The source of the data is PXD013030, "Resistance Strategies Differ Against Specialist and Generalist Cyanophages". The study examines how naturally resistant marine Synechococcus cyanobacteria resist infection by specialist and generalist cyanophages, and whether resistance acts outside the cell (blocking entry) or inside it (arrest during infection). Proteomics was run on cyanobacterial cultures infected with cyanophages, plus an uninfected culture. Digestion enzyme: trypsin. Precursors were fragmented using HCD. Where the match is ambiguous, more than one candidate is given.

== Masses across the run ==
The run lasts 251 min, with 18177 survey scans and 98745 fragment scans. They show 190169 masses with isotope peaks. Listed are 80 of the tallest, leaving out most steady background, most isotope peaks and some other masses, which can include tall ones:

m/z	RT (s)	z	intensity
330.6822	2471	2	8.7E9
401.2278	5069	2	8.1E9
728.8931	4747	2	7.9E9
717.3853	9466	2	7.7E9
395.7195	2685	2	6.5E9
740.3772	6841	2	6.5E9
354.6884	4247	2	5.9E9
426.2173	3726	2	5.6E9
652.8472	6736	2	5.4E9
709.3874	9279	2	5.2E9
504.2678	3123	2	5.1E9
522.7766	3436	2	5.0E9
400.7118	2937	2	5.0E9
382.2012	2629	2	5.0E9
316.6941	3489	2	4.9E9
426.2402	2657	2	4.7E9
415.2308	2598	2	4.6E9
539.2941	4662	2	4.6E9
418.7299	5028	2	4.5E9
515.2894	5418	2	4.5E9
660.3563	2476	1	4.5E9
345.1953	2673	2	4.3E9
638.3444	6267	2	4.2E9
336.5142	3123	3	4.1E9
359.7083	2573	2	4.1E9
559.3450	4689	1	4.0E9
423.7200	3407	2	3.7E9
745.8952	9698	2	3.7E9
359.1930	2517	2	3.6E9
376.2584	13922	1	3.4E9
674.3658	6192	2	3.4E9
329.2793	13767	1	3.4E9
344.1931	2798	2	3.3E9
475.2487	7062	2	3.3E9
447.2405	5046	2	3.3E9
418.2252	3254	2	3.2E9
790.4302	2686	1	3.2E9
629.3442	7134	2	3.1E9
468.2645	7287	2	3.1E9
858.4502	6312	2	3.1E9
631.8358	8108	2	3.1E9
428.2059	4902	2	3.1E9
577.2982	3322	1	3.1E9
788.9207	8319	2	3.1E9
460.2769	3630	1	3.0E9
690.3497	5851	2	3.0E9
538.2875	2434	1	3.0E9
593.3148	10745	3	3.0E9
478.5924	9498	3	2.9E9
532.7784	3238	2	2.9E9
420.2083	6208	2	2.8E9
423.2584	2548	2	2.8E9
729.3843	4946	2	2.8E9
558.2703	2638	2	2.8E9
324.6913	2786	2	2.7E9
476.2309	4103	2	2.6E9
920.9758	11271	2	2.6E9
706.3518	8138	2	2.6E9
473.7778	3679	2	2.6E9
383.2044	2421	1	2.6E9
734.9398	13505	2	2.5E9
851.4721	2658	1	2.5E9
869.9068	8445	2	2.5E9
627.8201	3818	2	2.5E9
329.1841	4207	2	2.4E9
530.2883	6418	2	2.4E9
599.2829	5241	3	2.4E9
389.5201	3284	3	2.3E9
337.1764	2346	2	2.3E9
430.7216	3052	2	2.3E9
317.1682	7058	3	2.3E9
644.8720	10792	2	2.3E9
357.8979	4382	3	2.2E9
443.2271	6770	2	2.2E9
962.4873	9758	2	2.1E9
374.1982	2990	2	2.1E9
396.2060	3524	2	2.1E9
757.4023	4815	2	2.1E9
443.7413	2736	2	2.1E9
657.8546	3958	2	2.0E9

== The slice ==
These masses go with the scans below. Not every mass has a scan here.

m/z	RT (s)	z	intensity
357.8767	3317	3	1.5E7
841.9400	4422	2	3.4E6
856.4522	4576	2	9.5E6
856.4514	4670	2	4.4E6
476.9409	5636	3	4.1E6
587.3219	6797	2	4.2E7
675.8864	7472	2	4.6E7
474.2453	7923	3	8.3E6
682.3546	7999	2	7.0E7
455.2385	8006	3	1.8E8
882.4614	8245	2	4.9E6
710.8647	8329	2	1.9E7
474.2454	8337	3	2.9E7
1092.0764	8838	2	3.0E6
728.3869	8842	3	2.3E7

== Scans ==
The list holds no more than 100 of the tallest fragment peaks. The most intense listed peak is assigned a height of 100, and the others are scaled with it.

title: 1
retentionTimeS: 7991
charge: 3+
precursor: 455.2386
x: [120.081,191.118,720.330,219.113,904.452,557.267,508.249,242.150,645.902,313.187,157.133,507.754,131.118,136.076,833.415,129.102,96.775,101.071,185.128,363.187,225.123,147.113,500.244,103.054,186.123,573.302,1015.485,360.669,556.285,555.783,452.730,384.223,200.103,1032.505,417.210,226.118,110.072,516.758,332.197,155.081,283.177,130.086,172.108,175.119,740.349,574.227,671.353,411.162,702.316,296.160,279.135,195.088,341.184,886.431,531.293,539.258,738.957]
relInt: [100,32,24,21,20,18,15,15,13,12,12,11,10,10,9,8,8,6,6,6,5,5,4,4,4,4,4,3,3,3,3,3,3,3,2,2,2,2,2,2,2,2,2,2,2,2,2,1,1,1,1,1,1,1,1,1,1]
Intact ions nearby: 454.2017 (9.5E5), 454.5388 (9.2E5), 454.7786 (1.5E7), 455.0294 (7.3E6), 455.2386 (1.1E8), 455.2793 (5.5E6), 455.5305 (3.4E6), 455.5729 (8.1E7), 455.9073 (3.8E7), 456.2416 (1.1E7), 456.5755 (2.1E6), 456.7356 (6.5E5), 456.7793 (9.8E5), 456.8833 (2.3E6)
Likeliest peptide: FALQALYGHSEK
Est. probability: 0.99
Close rivals: none
Fragment ions:
147.113: y1
363.187: y3
500.244: y4
557.267: y5
279.135: y5(2+)
720.330: y6
360.669: y6(2+)
833.415: y7
417.210: y7(2+)
904.452: y8
452.730: y8(2+)
1032.505: y9
516.758: y9(2+)
573.302: y10(2+)
219.113: b2
332.197: b3
531.293: b5
129.102: y1-H2O
130.086: y1-NH3
539.258: y5-H2O
702.316: y6-H2O
1015.485: y9-NH3
507.754: y9-H2O(2+)
508.249: y9-NH3(2+)
191.118: a2
157.133: int. AL-CO
172.108: int. QA-CO
185.128: int. AL
195.088: int. GH
200.103: int. QA
242.150: int. LQ
313.187: int. ALQ
384.223: int. ALQA
411.162: int. GHSE
101.071: imm. Q
110.072: imm. H
120.081: imm. F
136.076: imm. Y

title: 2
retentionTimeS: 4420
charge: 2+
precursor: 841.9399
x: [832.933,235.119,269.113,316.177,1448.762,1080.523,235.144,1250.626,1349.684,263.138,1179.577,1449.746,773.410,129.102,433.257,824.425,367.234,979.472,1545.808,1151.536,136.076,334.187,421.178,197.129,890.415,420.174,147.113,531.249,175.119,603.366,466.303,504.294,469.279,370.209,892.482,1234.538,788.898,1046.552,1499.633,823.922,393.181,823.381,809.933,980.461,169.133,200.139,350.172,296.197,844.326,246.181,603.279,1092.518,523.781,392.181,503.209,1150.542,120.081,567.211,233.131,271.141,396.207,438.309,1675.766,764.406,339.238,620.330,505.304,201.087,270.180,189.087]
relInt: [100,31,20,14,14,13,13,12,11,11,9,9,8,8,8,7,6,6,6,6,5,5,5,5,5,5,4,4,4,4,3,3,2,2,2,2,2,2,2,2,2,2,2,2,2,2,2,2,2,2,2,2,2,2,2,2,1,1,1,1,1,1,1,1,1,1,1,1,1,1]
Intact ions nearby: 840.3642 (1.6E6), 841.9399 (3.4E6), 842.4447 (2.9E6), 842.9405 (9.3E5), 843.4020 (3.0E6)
Likeliest peptide: HPVVAVTGSSGAGTS[Formyl]TVK
Est. probability: 0.35
Close rivals: HPVVAVTGSSGAGT[Formyl]STVK (confidence 0.20); HPVVAVTGSSGAGTST[Formyl]VK (confidence 0.20)
Positional isomers that this scan does not fully resolve.
Fragment ions (top candidate):
147.113: y1
246.181: y2
620.330: y6
979.472: y11
1080.523: y12
1179.577: y13
1250.626: y14
1349.684: y15
1448.762: y16
1545.808: y17
773.410: y17(2+)
235.119: b2
334.187: b3
433.257: b4
504.294: b5
603.366: b6
129.102: y1-H2O
764.406: y17-H2O(2+)
316.177: b3-H2O
832.933: p-H2O(2+)
169.133: int. PV-CO
197.129: int. PV
270.180: int. VVA
296.197: int. PVV
367.234: int. PVVA
466.303: int. PVVAV

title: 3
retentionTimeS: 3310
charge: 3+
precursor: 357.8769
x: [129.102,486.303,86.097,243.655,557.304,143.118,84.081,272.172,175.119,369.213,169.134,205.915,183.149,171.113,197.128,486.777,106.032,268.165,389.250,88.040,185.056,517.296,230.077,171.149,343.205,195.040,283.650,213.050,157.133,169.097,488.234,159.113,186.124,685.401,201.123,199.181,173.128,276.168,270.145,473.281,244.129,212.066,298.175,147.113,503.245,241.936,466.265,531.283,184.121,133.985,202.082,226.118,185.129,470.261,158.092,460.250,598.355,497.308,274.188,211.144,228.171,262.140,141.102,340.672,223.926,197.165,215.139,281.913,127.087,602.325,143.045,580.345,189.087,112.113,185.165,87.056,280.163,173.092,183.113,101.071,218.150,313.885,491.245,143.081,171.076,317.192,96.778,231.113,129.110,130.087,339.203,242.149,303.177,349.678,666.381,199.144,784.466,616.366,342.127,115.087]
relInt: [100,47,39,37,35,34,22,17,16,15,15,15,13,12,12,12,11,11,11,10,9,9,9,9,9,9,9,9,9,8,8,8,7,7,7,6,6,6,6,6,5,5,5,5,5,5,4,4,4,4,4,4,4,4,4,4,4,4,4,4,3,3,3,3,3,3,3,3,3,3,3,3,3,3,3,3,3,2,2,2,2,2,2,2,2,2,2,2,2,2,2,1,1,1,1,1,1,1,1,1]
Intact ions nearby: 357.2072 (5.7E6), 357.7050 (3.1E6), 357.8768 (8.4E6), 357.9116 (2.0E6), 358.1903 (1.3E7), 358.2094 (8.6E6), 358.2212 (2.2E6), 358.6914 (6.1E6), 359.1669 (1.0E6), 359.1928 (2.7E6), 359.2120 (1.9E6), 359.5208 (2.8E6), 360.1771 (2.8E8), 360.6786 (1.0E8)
Likeliest peptide: VSTVKPLGDR
Est. probability: 0.99
Close rivals: none
Fragment ions:
175.119: y1
460.250: y4
557.304: y5
685.401: y6
343.205: y6(2+)
784.466: y7
486.777: y9(2+)
158.092: y1-NH3
169.097: b2-H2O
270.145: b3-H2O
369.213: b4-H2O
497.308: b5-H2O
298.175: b6-NH3(2+)
159.113: a2
268.165: int. PLG
84.081: imm. K-NH3
86.097: imm. L/I
88.040: imm. D

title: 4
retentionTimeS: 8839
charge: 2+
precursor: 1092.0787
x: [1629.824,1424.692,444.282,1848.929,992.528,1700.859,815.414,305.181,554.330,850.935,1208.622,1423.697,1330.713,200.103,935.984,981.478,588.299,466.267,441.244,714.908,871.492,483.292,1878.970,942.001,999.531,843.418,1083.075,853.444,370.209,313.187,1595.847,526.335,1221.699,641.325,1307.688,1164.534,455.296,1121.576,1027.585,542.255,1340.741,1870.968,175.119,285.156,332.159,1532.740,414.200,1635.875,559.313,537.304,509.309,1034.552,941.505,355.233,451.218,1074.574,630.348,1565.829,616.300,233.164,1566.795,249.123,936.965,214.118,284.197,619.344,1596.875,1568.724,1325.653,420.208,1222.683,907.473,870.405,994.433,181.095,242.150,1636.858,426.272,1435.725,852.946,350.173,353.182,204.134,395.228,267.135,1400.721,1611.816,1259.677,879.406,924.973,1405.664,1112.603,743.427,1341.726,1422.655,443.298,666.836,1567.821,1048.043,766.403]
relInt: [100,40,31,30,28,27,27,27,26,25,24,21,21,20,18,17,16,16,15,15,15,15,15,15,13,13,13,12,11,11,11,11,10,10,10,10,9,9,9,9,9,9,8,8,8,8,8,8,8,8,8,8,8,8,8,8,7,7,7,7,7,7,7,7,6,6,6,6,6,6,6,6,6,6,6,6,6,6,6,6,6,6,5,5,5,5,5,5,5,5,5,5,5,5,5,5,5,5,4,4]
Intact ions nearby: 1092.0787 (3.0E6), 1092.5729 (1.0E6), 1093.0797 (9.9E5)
Likeliest peptide: AQLGLAPSDAFIRPSAPADTGK
Est. probability: 0.99
Close rivals: none
Fragment ions:
204.134: y2
305.181: y3
420.208: y4
588.299: y6
843.418: y9
999.531: y10
1112.603: y11
1259.677: y12
630.348: y12(2+)
1330.713: y13
1629.824: y16
815.414: y16(2+)
1700.859: y17
850.935: y17(2+)
907.473: y18(2+)
1870.968: y19
935.984: y19(2+)
992.528: y20(2+)
200.103: b2
313.187: b3
370.209: b4
483.292: b5
554.330: b6
853.444: b9
1340.741: b13
1595.847: b16
1878.970: b19
641.325: y7-H2O
1611.816: y16-H2O
1048.043: y21-NH3(2+)
353.182: b4-NH3
466.267: b5-NH3
537.304: b6-NH3
455.296: a5
526.335: a6
1083.075: p-H2O(2+)
242.150: int. QL
284.197: int. LGL
355.233: int. LGLA

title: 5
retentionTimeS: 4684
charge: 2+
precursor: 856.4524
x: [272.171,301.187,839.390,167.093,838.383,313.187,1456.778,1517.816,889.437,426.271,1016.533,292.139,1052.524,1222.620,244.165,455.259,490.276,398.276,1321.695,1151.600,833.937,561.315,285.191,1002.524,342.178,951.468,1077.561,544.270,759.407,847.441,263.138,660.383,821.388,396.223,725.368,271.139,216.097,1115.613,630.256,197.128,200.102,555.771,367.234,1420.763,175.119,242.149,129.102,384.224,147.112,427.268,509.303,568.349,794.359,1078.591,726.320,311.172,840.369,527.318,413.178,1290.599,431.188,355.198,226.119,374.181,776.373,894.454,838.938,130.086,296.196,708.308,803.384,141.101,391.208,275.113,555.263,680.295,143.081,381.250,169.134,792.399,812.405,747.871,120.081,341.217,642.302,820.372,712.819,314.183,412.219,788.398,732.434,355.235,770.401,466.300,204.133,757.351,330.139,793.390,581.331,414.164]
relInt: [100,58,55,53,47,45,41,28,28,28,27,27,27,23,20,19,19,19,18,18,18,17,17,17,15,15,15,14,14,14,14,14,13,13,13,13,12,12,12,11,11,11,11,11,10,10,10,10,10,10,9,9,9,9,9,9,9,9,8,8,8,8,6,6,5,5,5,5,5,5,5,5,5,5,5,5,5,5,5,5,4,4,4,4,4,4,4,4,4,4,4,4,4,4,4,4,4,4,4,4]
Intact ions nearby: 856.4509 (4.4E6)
Likeliest peptide: [Carbamidomethyl]-HPVVAVTGSSGAGTSTVK
Est. probability: 0.45
Close rivals: H[Carbamidomethyl]PVVAVTGSSGAGTSTVK (confidence 0.45)
Positional isomers that this scan does not fully resolve.
Fragment ions (top candidate):
147.112: y1
894.454: y10
951.468: y11
1052.524: y12
1151.600: y13
1222.620: y14
1321.695: y15
1420.763: y16
1517.816: y17
759.407: y17(2+)
292.139: b2
391.208: b3
490.276: b4
561.315: b5
660.383: b6
129.102: y1-H2O
130.086: y1-NH3
167.093: a1
847.441: p-H2O(2+)
216.097: int. SGA
296.196: int. PVV
367.234: int. PVVA
466.300: int. PVVAV

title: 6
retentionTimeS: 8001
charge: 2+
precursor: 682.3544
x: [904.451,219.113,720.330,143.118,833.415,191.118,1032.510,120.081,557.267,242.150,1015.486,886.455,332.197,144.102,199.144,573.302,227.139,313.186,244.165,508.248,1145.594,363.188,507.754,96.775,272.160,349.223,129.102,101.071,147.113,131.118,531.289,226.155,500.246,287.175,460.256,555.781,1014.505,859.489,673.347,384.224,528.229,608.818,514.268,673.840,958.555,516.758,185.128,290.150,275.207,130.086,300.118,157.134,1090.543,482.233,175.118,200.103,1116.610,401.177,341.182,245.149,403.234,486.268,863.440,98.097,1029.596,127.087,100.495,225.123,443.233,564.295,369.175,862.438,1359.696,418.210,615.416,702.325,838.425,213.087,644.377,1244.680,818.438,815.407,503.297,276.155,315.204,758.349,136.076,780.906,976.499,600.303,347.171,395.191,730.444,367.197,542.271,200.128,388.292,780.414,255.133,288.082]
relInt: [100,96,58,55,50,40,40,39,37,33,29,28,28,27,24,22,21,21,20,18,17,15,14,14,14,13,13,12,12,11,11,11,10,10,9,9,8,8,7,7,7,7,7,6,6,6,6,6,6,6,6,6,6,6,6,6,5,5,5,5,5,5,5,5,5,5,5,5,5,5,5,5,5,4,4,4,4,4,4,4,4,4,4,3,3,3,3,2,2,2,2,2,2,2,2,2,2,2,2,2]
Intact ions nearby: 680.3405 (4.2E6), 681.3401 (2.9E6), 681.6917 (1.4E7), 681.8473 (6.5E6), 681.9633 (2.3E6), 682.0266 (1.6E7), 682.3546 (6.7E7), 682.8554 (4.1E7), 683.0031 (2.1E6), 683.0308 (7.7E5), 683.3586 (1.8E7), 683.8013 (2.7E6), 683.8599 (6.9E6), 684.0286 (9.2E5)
The same neutral mass as scan 1, in a different charge state and at about the same time. The peaks in common include that scan's y4, y5, y6, y7, y8, y9, y9(2+) and y10(2+).
Likeliest peptide: FALQALYGHSEK
Est. probability: 0.99
Close rivals: none
Fragment ions:
147.113: y1
276.155: y2
363.188: y3
500.246: y4
557.267: y5
720.330: y6
833.415: y7
904.451: y8
1032.510: y9
516.758: y9(2+)
1145.594: y10
573.302: y10(2+)
608.818: y11(2+)
219.113: b2
332.197: b3
460.256: b4
531.289: b5
644.377: b6
129.102: y1-H2O
130.086: y1-NH3
482.233: y4-H2O
702.325: y6-H2O
815.407: y7-H2O
1014.505: y9-H2O
1015.486: y9-NH3
507.754: y9-H2O(2+)
508.248: y9-NH3(2+)
564.295: y10-H2O(2+)
443.233: b4-NH3
514.268: b5-NH3
191.118: a2
503.297: a5
673.347: p-H2O(2+)
673.840: p-NH3(2+)
157.134: int. AL-CO
185.128: int. AL
200.103: int. QA
242.150: int. LQ
313.186: int. ALQ
384.224: int. ALQA
101.071: imm. Q
120.081: imm. F
136.076: imm. Y

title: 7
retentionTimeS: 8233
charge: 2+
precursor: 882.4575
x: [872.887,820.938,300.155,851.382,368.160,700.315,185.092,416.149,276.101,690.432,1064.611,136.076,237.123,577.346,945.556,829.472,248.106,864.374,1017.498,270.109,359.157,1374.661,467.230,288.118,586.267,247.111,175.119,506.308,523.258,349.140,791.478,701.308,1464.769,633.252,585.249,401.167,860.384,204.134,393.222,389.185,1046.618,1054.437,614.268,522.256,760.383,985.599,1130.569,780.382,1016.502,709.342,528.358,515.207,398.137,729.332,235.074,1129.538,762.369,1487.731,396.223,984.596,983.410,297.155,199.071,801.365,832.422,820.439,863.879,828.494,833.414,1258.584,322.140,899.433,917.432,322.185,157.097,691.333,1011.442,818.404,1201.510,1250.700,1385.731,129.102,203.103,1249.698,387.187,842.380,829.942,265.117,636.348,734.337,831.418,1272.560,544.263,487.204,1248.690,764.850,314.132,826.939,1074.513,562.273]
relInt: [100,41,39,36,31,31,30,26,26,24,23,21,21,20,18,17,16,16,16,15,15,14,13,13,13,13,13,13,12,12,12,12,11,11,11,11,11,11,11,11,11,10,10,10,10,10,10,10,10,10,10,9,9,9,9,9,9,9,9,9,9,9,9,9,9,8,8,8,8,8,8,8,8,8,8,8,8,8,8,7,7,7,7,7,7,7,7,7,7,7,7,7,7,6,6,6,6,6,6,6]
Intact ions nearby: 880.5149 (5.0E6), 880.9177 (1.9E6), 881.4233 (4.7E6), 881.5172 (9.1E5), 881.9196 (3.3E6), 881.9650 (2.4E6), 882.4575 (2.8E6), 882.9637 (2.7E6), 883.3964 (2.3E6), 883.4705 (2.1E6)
Likeliest peptide: AIHALALTTATPTDSPSP
Est. probability: 0.90
Close rivals: none
Fragment ions:
203.103: y2
300.155: y3
387.187: y4
700.315: y7
801.365: y8
322.185: b3
393.222: b4
506.308: b5
577.346: b6
690.432: b7
791.478: b8
1064.611: b11
1464.769: b15
185.092: y2-H2O
585.249: y6-H2O
945.556: b10-H2O
314.132: int. PTD
401.167: int. PTDS

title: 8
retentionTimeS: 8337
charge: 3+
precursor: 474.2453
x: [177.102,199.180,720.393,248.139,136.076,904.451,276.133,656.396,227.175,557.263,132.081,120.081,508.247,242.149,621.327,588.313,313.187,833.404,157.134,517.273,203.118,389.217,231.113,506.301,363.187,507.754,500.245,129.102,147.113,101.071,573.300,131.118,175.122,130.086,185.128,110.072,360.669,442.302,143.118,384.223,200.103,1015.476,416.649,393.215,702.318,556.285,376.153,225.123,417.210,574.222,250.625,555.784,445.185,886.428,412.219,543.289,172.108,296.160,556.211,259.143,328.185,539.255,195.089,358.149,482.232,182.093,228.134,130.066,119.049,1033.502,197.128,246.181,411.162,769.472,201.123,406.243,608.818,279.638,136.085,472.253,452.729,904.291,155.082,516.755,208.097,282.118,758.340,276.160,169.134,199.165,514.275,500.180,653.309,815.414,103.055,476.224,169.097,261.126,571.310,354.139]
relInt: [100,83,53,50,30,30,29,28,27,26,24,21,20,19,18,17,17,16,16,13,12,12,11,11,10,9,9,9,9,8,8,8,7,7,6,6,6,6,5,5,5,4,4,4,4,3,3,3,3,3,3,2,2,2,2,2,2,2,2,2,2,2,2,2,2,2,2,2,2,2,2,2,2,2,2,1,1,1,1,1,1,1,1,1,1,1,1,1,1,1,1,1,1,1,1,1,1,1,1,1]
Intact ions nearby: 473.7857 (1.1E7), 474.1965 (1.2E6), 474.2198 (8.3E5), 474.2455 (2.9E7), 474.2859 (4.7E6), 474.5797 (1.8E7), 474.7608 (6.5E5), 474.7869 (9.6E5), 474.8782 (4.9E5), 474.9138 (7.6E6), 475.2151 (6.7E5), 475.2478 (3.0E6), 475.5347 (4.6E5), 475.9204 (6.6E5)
Against scan 6, the neutral mass is about 57.02 Da heavier. The peaks in common include scan 6's y1, y3, y4, y5, y8, y9(2+) and y11(2+). Shifted by that mass: that scan's b2 to 276.133, b3 to 389.217, b4 to 517.273, b5 to 588.313.
Likeliest peptide: [Carbamidomethyl]-FALQALYGHSEK
Est. probability: 0.90
Close rivals: none
Fragment ions:
147.113: y1
363.187: y3
500.245: y4
250.625: y4(2+)
557.263: y5
360.669: y6(2+)
417.210: y7(2+)
904.451: y8
452.729: y8(2+)
516.755: y9(2+)
608.818: y11(2+)
276.133: b2
389.217: b3
517.273: b4
588.313: b5
129.102: y1-H2O
130.086: y1-NH3
130.066: y2-NH3(2+)
482.232: y4-H2O
539.255: y5-H2O
702.318: y6-H2O
1015.476: y9-NH3
507.754: y9-H2O(2+)
508.247: y9-NH3(2+)
177.102: a1
248.139: a2
157.134: int. AL-CO
172.108: int. QA-CO
185.128: int. AL
195.089: int. GH
200.103: int. QA
242.149: int. LQ
282.118: int. GHS
313.187: int. ALQ
354.139: int. HSE
358.149: int. YGH
384.223: int. ALQA
411.162: int. GHSE
445.185: int. YGHS
101.071: imm. Q
110.072: imm. H
120.081: imm. F
136.076: imm. Y

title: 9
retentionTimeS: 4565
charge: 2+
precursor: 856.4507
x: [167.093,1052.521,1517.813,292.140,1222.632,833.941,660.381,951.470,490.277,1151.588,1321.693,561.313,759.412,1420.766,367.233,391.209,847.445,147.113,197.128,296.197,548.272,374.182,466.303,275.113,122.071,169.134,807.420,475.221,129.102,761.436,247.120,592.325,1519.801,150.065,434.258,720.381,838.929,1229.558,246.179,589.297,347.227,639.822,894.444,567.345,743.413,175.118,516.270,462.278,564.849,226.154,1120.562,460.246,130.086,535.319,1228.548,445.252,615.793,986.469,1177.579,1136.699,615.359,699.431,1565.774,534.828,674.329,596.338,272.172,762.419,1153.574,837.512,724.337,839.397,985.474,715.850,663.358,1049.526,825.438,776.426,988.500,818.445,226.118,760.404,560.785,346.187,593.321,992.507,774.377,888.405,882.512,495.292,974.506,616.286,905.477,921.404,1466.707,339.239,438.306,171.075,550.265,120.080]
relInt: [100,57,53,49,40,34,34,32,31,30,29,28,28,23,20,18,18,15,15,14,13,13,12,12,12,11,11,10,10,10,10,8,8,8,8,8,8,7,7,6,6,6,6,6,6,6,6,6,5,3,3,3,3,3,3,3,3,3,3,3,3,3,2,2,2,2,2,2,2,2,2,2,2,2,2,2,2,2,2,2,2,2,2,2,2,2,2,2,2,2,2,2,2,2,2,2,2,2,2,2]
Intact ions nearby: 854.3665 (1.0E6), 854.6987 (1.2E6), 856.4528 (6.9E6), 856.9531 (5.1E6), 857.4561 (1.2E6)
Likeliest peptide: H[Carbamidomethyl]PVVAVTGSSGAGTSTVK
Est. probability: 0.85
Close rivals: none
Fragment ions:
147.113: y1
246.179: y2
347.227: y3
434.258: y4
592.325: y6
663.358: y7
720.381: y8
807.420: y9
894.444: y10
951.470: y11
1052.521: y12
1151.588: y13
1222.632: y14
1321.693: y15
1420.766: y16
1517.813: y17
759.412: y17(2+)
292.140: b2
391.209: b3
490.277: b4
561.313: b5
660.381: b6
761.436: b7
818.445: b8
905.477: b9
992.507: b10
1049.526: b11
1120.562: b12
560.785: b12(2+)
1177.579: b13
589.297: b13(2+)
639.822: b14(2+)
1466.707: b16
1565.774: b17
129.102: y1-H2O
130.086: y1-NH3
743.413: b7-H2O
974.506: b10-H2O
516.270: b11-H2O(2+)
674.329: b15-H2O(2+)
774.377: b17-H2O(2+)
167.093: a1
462.278: a4
847.445: p-H2O(2+)
169.134: int. PV-CO
197.128: int. PV
296.197: int. PVV
367.233: int. PVVA
466.303: int. PVVAV
567.345: int. PVVAVT

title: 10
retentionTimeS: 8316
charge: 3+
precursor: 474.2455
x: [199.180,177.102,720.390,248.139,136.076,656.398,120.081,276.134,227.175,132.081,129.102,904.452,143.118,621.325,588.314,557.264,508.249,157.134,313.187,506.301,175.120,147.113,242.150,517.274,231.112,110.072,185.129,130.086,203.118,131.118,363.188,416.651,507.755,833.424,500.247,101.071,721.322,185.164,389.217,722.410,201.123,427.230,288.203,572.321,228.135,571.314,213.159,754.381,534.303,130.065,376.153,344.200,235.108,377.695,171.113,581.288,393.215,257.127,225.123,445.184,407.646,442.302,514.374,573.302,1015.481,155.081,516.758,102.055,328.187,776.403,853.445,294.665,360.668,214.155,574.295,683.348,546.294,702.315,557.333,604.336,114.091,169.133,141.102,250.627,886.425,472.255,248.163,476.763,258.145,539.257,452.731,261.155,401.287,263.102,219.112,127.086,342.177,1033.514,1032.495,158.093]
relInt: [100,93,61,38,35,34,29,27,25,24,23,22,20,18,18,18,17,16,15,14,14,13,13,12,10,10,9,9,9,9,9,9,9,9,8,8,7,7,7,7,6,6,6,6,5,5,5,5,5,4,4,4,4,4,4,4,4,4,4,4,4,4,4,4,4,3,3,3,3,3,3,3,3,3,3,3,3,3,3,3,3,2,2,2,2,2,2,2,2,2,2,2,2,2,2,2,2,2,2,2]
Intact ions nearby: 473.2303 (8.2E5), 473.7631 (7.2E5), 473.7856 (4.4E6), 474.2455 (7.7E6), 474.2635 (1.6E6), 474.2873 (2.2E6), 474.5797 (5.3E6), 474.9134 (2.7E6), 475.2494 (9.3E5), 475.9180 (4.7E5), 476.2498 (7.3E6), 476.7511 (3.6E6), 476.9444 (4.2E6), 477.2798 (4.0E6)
The same precursor as scan 8 and at about the same time. Shared peaks include scan 8's y3, y4, y4(2+), y5, y6(2+), y8, y8(2+) and y9(2+).
Likeliest peptide: [Carbamidomethyl]-FALQALYGHSEK
Est. probability: 0.70
Close rivals: none
Fragment ions:
147.113: y1
363.188: y3
500.247: y4
250.627: y4(2+)
557.264: y5
360.668: y6(2+)
833.424: y7
904.452: y8
452.731: y8(2+)
1032.495: y9
516.758: y9(2+)
276.134: b2
389.217: b3
517.274: b4
588.314: b5
129.102: y1-H2O
130.086: y1-NH3
258.145: y2-H2O
539.257: y5-H2O
702.315: y6-H2O
1015.481: y9-NH3
507.755: y9-H2O(2+)
508.249: y9-NH3(2+)
177.102: a1
248.139: a2
313.187: int. ALQ
445.184: int. YGHS
101.071: imm. Q
102.055: imm. E
110.072: imm. H
120.081: imm. F
136.076: imm. Y

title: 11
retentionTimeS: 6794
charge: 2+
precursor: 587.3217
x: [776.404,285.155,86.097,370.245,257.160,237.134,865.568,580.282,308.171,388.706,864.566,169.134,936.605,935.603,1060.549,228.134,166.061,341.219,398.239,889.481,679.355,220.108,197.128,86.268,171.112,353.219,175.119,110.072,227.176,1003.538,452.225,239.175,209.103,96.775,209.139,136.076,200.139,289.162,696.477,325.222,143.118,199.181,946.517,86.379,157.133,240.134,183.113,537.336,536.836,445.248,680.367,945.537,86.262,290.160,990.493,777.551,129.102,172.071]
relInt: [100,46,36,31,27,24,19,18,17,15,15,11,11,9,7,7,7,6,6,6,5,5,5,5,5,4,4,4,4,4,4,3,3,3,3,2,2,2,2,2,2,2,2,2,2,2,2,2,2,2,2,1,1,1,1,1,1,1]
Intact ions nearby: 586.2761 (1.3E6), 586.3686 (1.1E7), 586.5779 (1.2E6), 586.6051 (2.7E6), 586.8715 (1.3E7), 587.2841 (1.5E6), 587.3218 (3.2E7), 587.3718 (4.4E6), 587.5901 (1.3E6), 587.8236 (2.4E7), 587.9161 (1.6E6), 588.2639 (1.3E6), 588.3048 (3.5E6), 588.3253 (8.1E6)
Likeliest peptide: IGGGLPVGAYGGR
Est. probability: 0.99
Close rivals: none
Fragment ions:
175.119: y1
289.162: y3
452.225: y4
580.282: y6
679.355: y7
776.404: y8
388.706: y8(2+)
889.481: y9
445.248: y9(2+)
946.517: y10
1003.538: y11
1060.549: y12
171.112: b2
228.134: b3
285.155: b4
398.239: b5
143.118: a2
200.139: a3
257.160: a4
370.245: a5
169.134: int. PV-CO
172.071: int. GGG
197.128: int. PV
86.097: imm. L/I
136.076: imm. Y

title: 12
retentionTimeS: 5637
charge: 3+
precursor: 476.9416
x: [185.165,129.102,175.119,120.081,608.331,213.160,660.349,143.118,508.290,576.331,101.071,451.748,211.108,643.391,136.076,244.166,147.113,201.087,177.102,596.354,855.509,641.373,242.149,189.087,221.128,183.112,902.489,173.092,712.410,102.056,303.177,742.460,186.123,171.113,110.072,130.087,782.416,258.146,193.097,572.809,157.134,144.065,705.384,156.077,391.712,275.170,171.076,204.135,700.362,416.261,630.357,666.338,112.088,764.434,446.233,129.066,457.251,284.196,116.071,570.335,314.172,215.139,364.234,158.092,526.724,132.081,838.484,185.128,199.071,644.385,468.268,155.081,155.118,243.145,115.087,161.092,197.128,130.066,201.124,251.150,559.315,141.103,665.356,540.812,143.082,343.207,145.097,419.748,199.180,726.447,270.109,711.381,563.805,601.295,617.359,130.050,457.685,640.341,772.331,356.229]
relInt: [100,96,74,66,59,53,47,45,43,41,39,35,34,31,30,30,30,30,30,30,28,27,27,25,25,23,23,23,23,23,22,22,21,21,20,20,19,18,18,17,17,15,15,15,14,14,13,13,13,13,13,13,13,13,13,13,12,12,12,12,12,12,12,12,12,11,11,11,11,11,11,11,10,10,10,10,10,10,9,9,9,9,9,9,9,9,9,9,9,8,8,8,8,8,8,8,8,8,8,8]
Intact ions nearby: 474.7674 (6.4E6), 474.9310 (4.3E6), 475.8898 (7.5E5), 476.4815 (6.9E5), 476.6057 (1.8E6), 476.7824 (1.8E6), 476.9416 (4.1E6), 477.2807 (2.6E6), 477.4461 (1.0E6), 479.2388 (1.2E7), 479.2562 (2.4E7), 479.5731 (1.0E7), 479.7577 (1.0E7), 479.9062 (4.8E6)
Likeliest peptide: VLAEIGGKPM[Oxidation]IQR as its M+1 isotope
Est. probability: 0.95
Close rivals: none
Fragment ions:
175.119: y1
303.177: y2
416.261: y3
660.349: y5
902.489: y8
451.748: y8(2+)
508.290: y9(2+)
572.809: y10(2+)
608.331: y11(2+)
213.160: b2
284.196: b3
158.092: y1-NH3
596.354: y5-CH4SO
838.484: y8-CH4SO
419.748: y8-CH4SO(2+)
540.812: y10-CH4SO(2+)
563.805: y10-H2O(2+)
576.331: y11-CH4SO(2+)
185.165: a2
243.145: int. GGK
314.172: int. LAE
356.229: int. IGGK
101.071: imm. Q
102.056: imm. E
112.088: imm. R-NH3

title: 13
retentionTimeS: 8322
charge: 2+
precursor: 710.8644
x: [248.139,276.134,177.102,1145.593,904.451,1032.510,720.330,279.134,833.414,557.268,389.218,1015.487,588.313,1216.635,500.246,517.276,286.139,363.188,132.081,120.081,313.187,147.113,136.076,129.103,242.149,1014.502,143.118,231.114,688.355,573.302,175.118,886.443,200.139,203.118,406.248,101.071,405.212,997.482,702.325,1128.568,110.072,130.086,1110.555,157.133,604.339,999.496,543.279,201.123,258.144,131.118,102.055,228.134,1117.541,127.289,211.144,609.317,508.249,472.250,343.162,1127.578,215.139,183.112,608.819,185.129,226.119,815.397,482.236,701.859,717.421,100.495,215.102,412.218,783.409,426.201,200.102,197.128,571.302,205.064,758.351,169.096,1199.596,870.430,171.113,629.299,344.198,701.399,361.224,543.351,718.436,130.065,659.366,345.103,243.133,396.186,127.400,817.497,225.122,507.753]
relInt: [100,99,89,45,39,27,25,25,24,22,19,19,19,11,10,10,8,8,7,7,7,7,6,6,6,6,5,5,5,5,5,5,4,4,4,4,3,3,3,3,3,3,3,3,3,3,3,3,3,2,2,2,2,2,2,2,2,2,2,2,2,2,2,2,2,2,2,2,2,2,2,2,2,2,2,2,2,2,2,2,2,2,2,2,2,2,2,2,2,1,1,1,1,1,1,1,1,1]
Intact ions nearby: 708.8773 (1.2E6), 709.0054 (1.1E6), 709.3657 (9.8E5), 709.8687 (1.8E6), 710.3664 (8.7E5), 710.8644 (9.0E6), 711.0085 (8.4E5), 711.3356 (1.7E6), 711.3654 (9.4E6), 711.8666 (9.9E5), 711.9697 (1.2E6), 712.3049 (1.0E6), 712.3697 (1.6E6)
The same neutral mass as scan 8, at another charge and at about the same time. Shared peaks include scan 8's b4, b5, y1, y3, y4, y5, y8 and y11(2+).
Likeliest peptide: [Carbamidomethyl]-FALQALYGHSEK
Est. probability: 0.85
Close rivals: none
Fragment ions:
147.113: y1
363.188: y3
500.246: y4
557.268: y5
720.330: y6
833.414: y7
904.451: y8
1032.510: y9
573.302: y10(2+)
1216.635: y11
608.819: y11(2+)
276.134: b2
389.218: b3
517.276: b4
588.313: b5
701.399: b6
129.103: y1-H2O
130.086: y1-NH3
258.144: y2-H2O
482.236: y4-H2O
702.325: y6-H2O
815.397: y7-H2O
886.443: y8-H2O
1014.502: y9-H2O
1015.487: y9-NH3
507.753: y9-H2O(2+)
508.249: y9-NH3(2+)
1199.596: y11-NH3
629.299: b11-NH3(2+)
177.102: a1
248.139: a2
361.224: a3
701.859: p-H2O(2+)
157.133: int. AL-CO
185.129: int. AL
200.102: int. QA
242.149: int. LQ
313.187: int. ALQ
405.212: int. ALYG
101.071: imm. Q
102.055: imm. E
110.072: imm. H
120.081: imm. F
136.076: imm. Y
609.317: y11(2+) isotope

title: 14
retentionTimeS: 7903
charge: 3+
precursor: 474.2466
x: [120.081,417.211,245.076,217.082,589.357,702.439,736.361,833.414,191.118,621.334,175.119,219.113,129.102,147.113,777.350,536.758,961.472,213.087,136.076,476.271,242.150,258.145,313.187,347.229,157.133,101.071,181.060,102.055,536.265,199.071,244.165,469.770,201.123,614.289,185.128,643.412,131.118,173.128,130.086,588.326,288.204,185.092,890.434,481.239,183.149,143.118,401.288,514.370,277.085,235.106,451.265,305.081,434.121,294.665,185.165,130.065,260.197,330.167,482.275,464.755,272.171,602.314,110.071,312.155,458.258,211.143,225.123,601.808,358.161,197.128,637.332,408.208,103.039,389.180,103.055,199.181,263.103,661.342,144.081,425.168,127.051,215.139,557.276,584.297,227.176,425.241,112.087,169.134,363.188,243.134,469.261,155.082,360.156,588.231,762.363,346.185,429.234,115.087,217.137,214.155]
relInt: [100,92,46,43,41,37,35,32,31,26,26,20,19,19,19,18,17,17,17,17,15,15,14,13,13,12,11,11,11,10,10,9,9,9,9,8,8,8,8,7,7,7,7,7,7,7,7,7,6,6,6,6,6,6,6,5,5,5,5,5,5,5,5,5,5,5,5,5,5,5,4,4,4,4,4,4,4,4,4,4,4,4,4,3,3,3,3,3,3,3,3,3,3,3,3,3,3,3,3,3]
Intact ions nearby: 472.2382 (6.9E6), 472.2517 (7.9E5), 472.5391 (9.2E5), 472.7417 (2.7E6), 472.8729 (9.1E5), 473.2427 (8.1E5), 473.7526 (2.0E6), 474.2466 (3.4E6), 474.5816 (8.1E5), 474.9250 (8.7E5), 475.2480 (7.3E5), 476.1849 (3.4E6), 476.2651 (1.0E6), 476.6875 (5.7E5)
Relative to scan 6, the neutral mass is about 57.02 Da heavier. The peaks in common include that scan's b2, y1 and y3. Moved by the same mass: scan 6's y4 to 557.276, y5 to 614.289, y6 to 777.350, y7 to 890.434, y8 to 961.472.
Likeliest peptide: FALQALYGH[Carbamidomethyl]SEK
Est. probability: 0.75
Close rivals: none
Fragment ions:
147.113: y1
363.188: y3
557.276: y4
614.289: y5
777.350: y6
389.180: y6(2+)
890.434: y7
961.472: y8
481.239: y8(2+)
601.808: y10(2+)
637.332: y11(2+)
219.113: b2
129.102: y1-H2O
130.086: y1-NH3
258.145: y2-H2O
536.265: y9-H2O(2+)
536.758: y9-NH3(2+)
191.118: a2
313.187: int. ALQ
101.071: imm. Q
102.055: imm. E
110.071: imm. H
120.081: imm. F
136.076: imm. Y
602.314: y10(2+) isotope

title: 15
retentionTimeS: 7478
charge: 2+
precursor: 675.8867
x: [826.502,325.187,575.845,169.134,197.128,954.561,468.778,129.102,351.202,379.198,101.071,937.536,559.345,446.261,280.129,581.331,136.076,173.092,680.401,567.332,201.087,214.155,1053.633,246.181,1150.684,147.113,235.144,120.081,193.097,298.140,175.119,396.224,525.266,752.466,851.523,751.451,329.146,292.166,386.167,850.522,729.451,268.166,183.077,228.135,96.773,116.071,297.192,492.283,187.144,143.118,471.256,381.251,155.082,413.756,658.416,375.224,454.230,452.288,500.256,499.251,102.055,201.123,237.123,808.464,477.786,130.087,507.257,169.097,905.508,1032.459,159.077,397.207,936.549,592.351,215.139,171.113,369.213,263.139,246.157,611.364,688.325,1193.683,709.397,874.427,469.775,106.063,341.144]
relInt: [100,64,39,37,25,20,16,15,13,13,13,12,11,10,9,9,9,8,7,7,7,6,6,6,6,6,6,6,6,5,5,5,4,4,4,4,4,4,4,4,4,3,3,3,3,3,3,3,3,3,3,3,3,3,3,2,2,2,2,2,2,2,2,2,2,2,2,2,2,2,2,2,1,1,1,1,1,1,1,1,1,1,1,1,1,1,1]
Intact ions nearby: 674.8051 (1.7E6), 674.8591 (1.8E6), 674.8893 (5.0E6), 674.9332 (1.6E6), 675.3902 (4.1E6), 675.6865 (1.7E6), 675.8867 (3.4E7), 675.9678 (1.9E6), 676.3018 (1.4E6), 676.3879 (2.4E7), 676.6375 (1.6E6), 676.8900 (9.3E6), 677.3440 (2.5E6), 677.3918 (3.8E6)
Likeliest peptide: EAPVQPAVIAEVK
Est. probability: 0.99
Close rivals: none
Fragment ions:
147.113: y1
246.181: y2
375.224: y3
446.261: y4
559.345: y5
658.416: y6
729.451: y7
826.502: y8
413.756: y8(2+)
954.561: y9
477.786: y9(2+)
1053.633: y10
1150.684: y11
575.845: y11(2+)
611.364: y12(2+)
201.087: b2
298.140: b3
397.207: b4
525.266: b5
905.508: b9
129.102: y1-H2O
130.087: y1-NH3
936.549: y9-H2O
937.536: y9-NH3
468.778: y9-H2O(2+)
567.332: y11-NH3(2+)
183.077: b2-H2O
280.129: b3-H2O
379.198: b4-H2O
507.257: b5-H2O
102.055: a1
173.092: a2
369.213: a4
143.118: int. AV-CO
169.097: int. AP
169.134: int. PV-CO
171.113: int. AV
197.128: int. PV
228.135: int. VQ
268.166: int. APV
325.187: int. PVQ
381.251: int. PAVI
396.224: int. APVQ
452.288: int. PAVIA
581.331: int. PAVIAE
101.071: imm. Q

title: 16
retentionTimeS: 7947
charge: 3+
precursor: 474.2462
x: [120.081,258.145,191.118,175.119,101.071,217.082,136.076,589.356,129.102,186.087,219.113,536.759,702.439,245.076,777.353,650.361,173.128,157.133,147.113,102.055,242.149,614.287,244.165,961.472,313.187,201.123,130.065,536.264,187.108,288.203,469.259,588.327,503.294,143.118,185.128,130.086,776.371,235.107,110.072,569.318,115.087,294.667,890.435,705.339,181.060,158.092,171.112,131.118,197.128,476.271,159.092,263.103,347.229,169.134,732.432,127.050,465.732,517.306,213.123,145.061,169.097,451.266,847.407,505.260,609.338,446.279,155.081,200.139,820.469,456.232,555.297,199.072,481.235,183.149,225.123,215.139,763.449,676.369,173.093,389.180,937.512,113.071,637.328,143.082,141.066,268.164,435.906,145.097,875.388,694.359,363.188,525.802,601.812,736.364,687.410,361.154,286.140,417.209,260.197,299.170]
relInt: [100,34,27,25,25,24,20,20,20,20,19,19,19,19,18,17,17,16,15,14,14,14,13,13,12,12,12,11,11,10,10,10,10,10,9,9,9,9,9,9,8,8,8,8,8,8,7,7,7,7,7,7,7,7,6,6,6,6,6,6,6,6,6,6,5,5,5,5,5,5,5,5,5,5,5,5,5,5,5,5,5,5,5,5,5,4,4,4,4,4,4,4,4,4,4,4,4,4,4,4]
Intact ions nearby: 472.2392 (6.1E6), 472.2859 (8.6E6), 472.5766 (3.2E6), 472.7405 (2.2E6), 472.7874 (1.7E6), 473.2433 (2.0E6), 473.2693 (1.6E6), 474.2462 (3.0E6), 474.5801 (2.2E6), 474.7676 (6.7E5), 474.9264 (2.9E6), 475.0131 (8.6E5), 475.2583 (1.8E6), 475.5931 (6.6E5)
Against scan 6, the neutral mass is about 57.02 Da heavier. Shared peaks include that scan's b2, y1 and y3. Moved by the same mass, divided by the ion's charge: that scan's y5 to 614.287, y6 to 777.353, y7 to 890.435, y8 to 961.472, y10(2+) to 601.812.
Likeliest peptide: FALQALYGH[Carbamidomethyl]SEK
Est. probability: 0.75
Close rivals: none
Fragment ions:
147.113: y1
363.188: y3
614.287: y5
777.353: y6
389.180: y6(2+)
890.435: y7
961.472: y8
481.235: y8(2+)
601.812: y10(2+)
637.328: y11(2+)
219.113: b2
129.102: y1-H2O
130.086: y1-NH3
258.145: y2-H2O
173.093: y3-H2O(2+)
536.264: y9-H2O(2+)
536.759: y9-NH3(2+)
191.118: a2
313.187: int. ALQ
101.071: imm. Q
102.055: imm. E
110.072: imm. H
120.081: imm. F
136.076: imm. Y

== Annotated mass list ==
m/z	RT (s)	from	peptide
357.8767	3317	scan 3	VSTVKPLGDR
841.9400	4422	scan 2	HPVVAVTGSSGAGTS[Formyl]TVK (only a guess)
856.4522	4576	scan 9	H[Carbamidomethyl]PVVAVTGSSGAGTSTVK
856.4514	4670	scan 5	[Carbamidomethyl]-HPVVAVTGSSGAGTSTVK (site uncertain)
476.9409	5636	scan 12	VLAEIGGKPM[Oxidation]IQR as its M+1 isotope
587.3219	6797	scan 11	IGGGLPVGAYGGR
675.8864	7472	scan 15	EAPVQPAVIAEVK
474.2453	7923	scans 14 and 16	FALQALYGH[Carbamidomethyl]SEK (uncertain)
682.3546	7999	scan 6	FALQALYGHSEK
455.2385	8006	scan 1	FALQALYGHSEK
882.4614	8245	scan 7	AIHALALTTATPTDSPSP
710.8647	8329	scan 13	[Carbamidomethyl]-FALQALYGHSEK
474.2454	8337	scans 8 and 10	[Carbamidomethyl]-FALQALYGHSEK
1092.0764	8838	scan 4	AQLGLAPSDAFIRPSAPADTGK
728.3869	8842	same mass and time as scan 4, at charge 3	AQLGLAPSDAFIRPSAPADTGK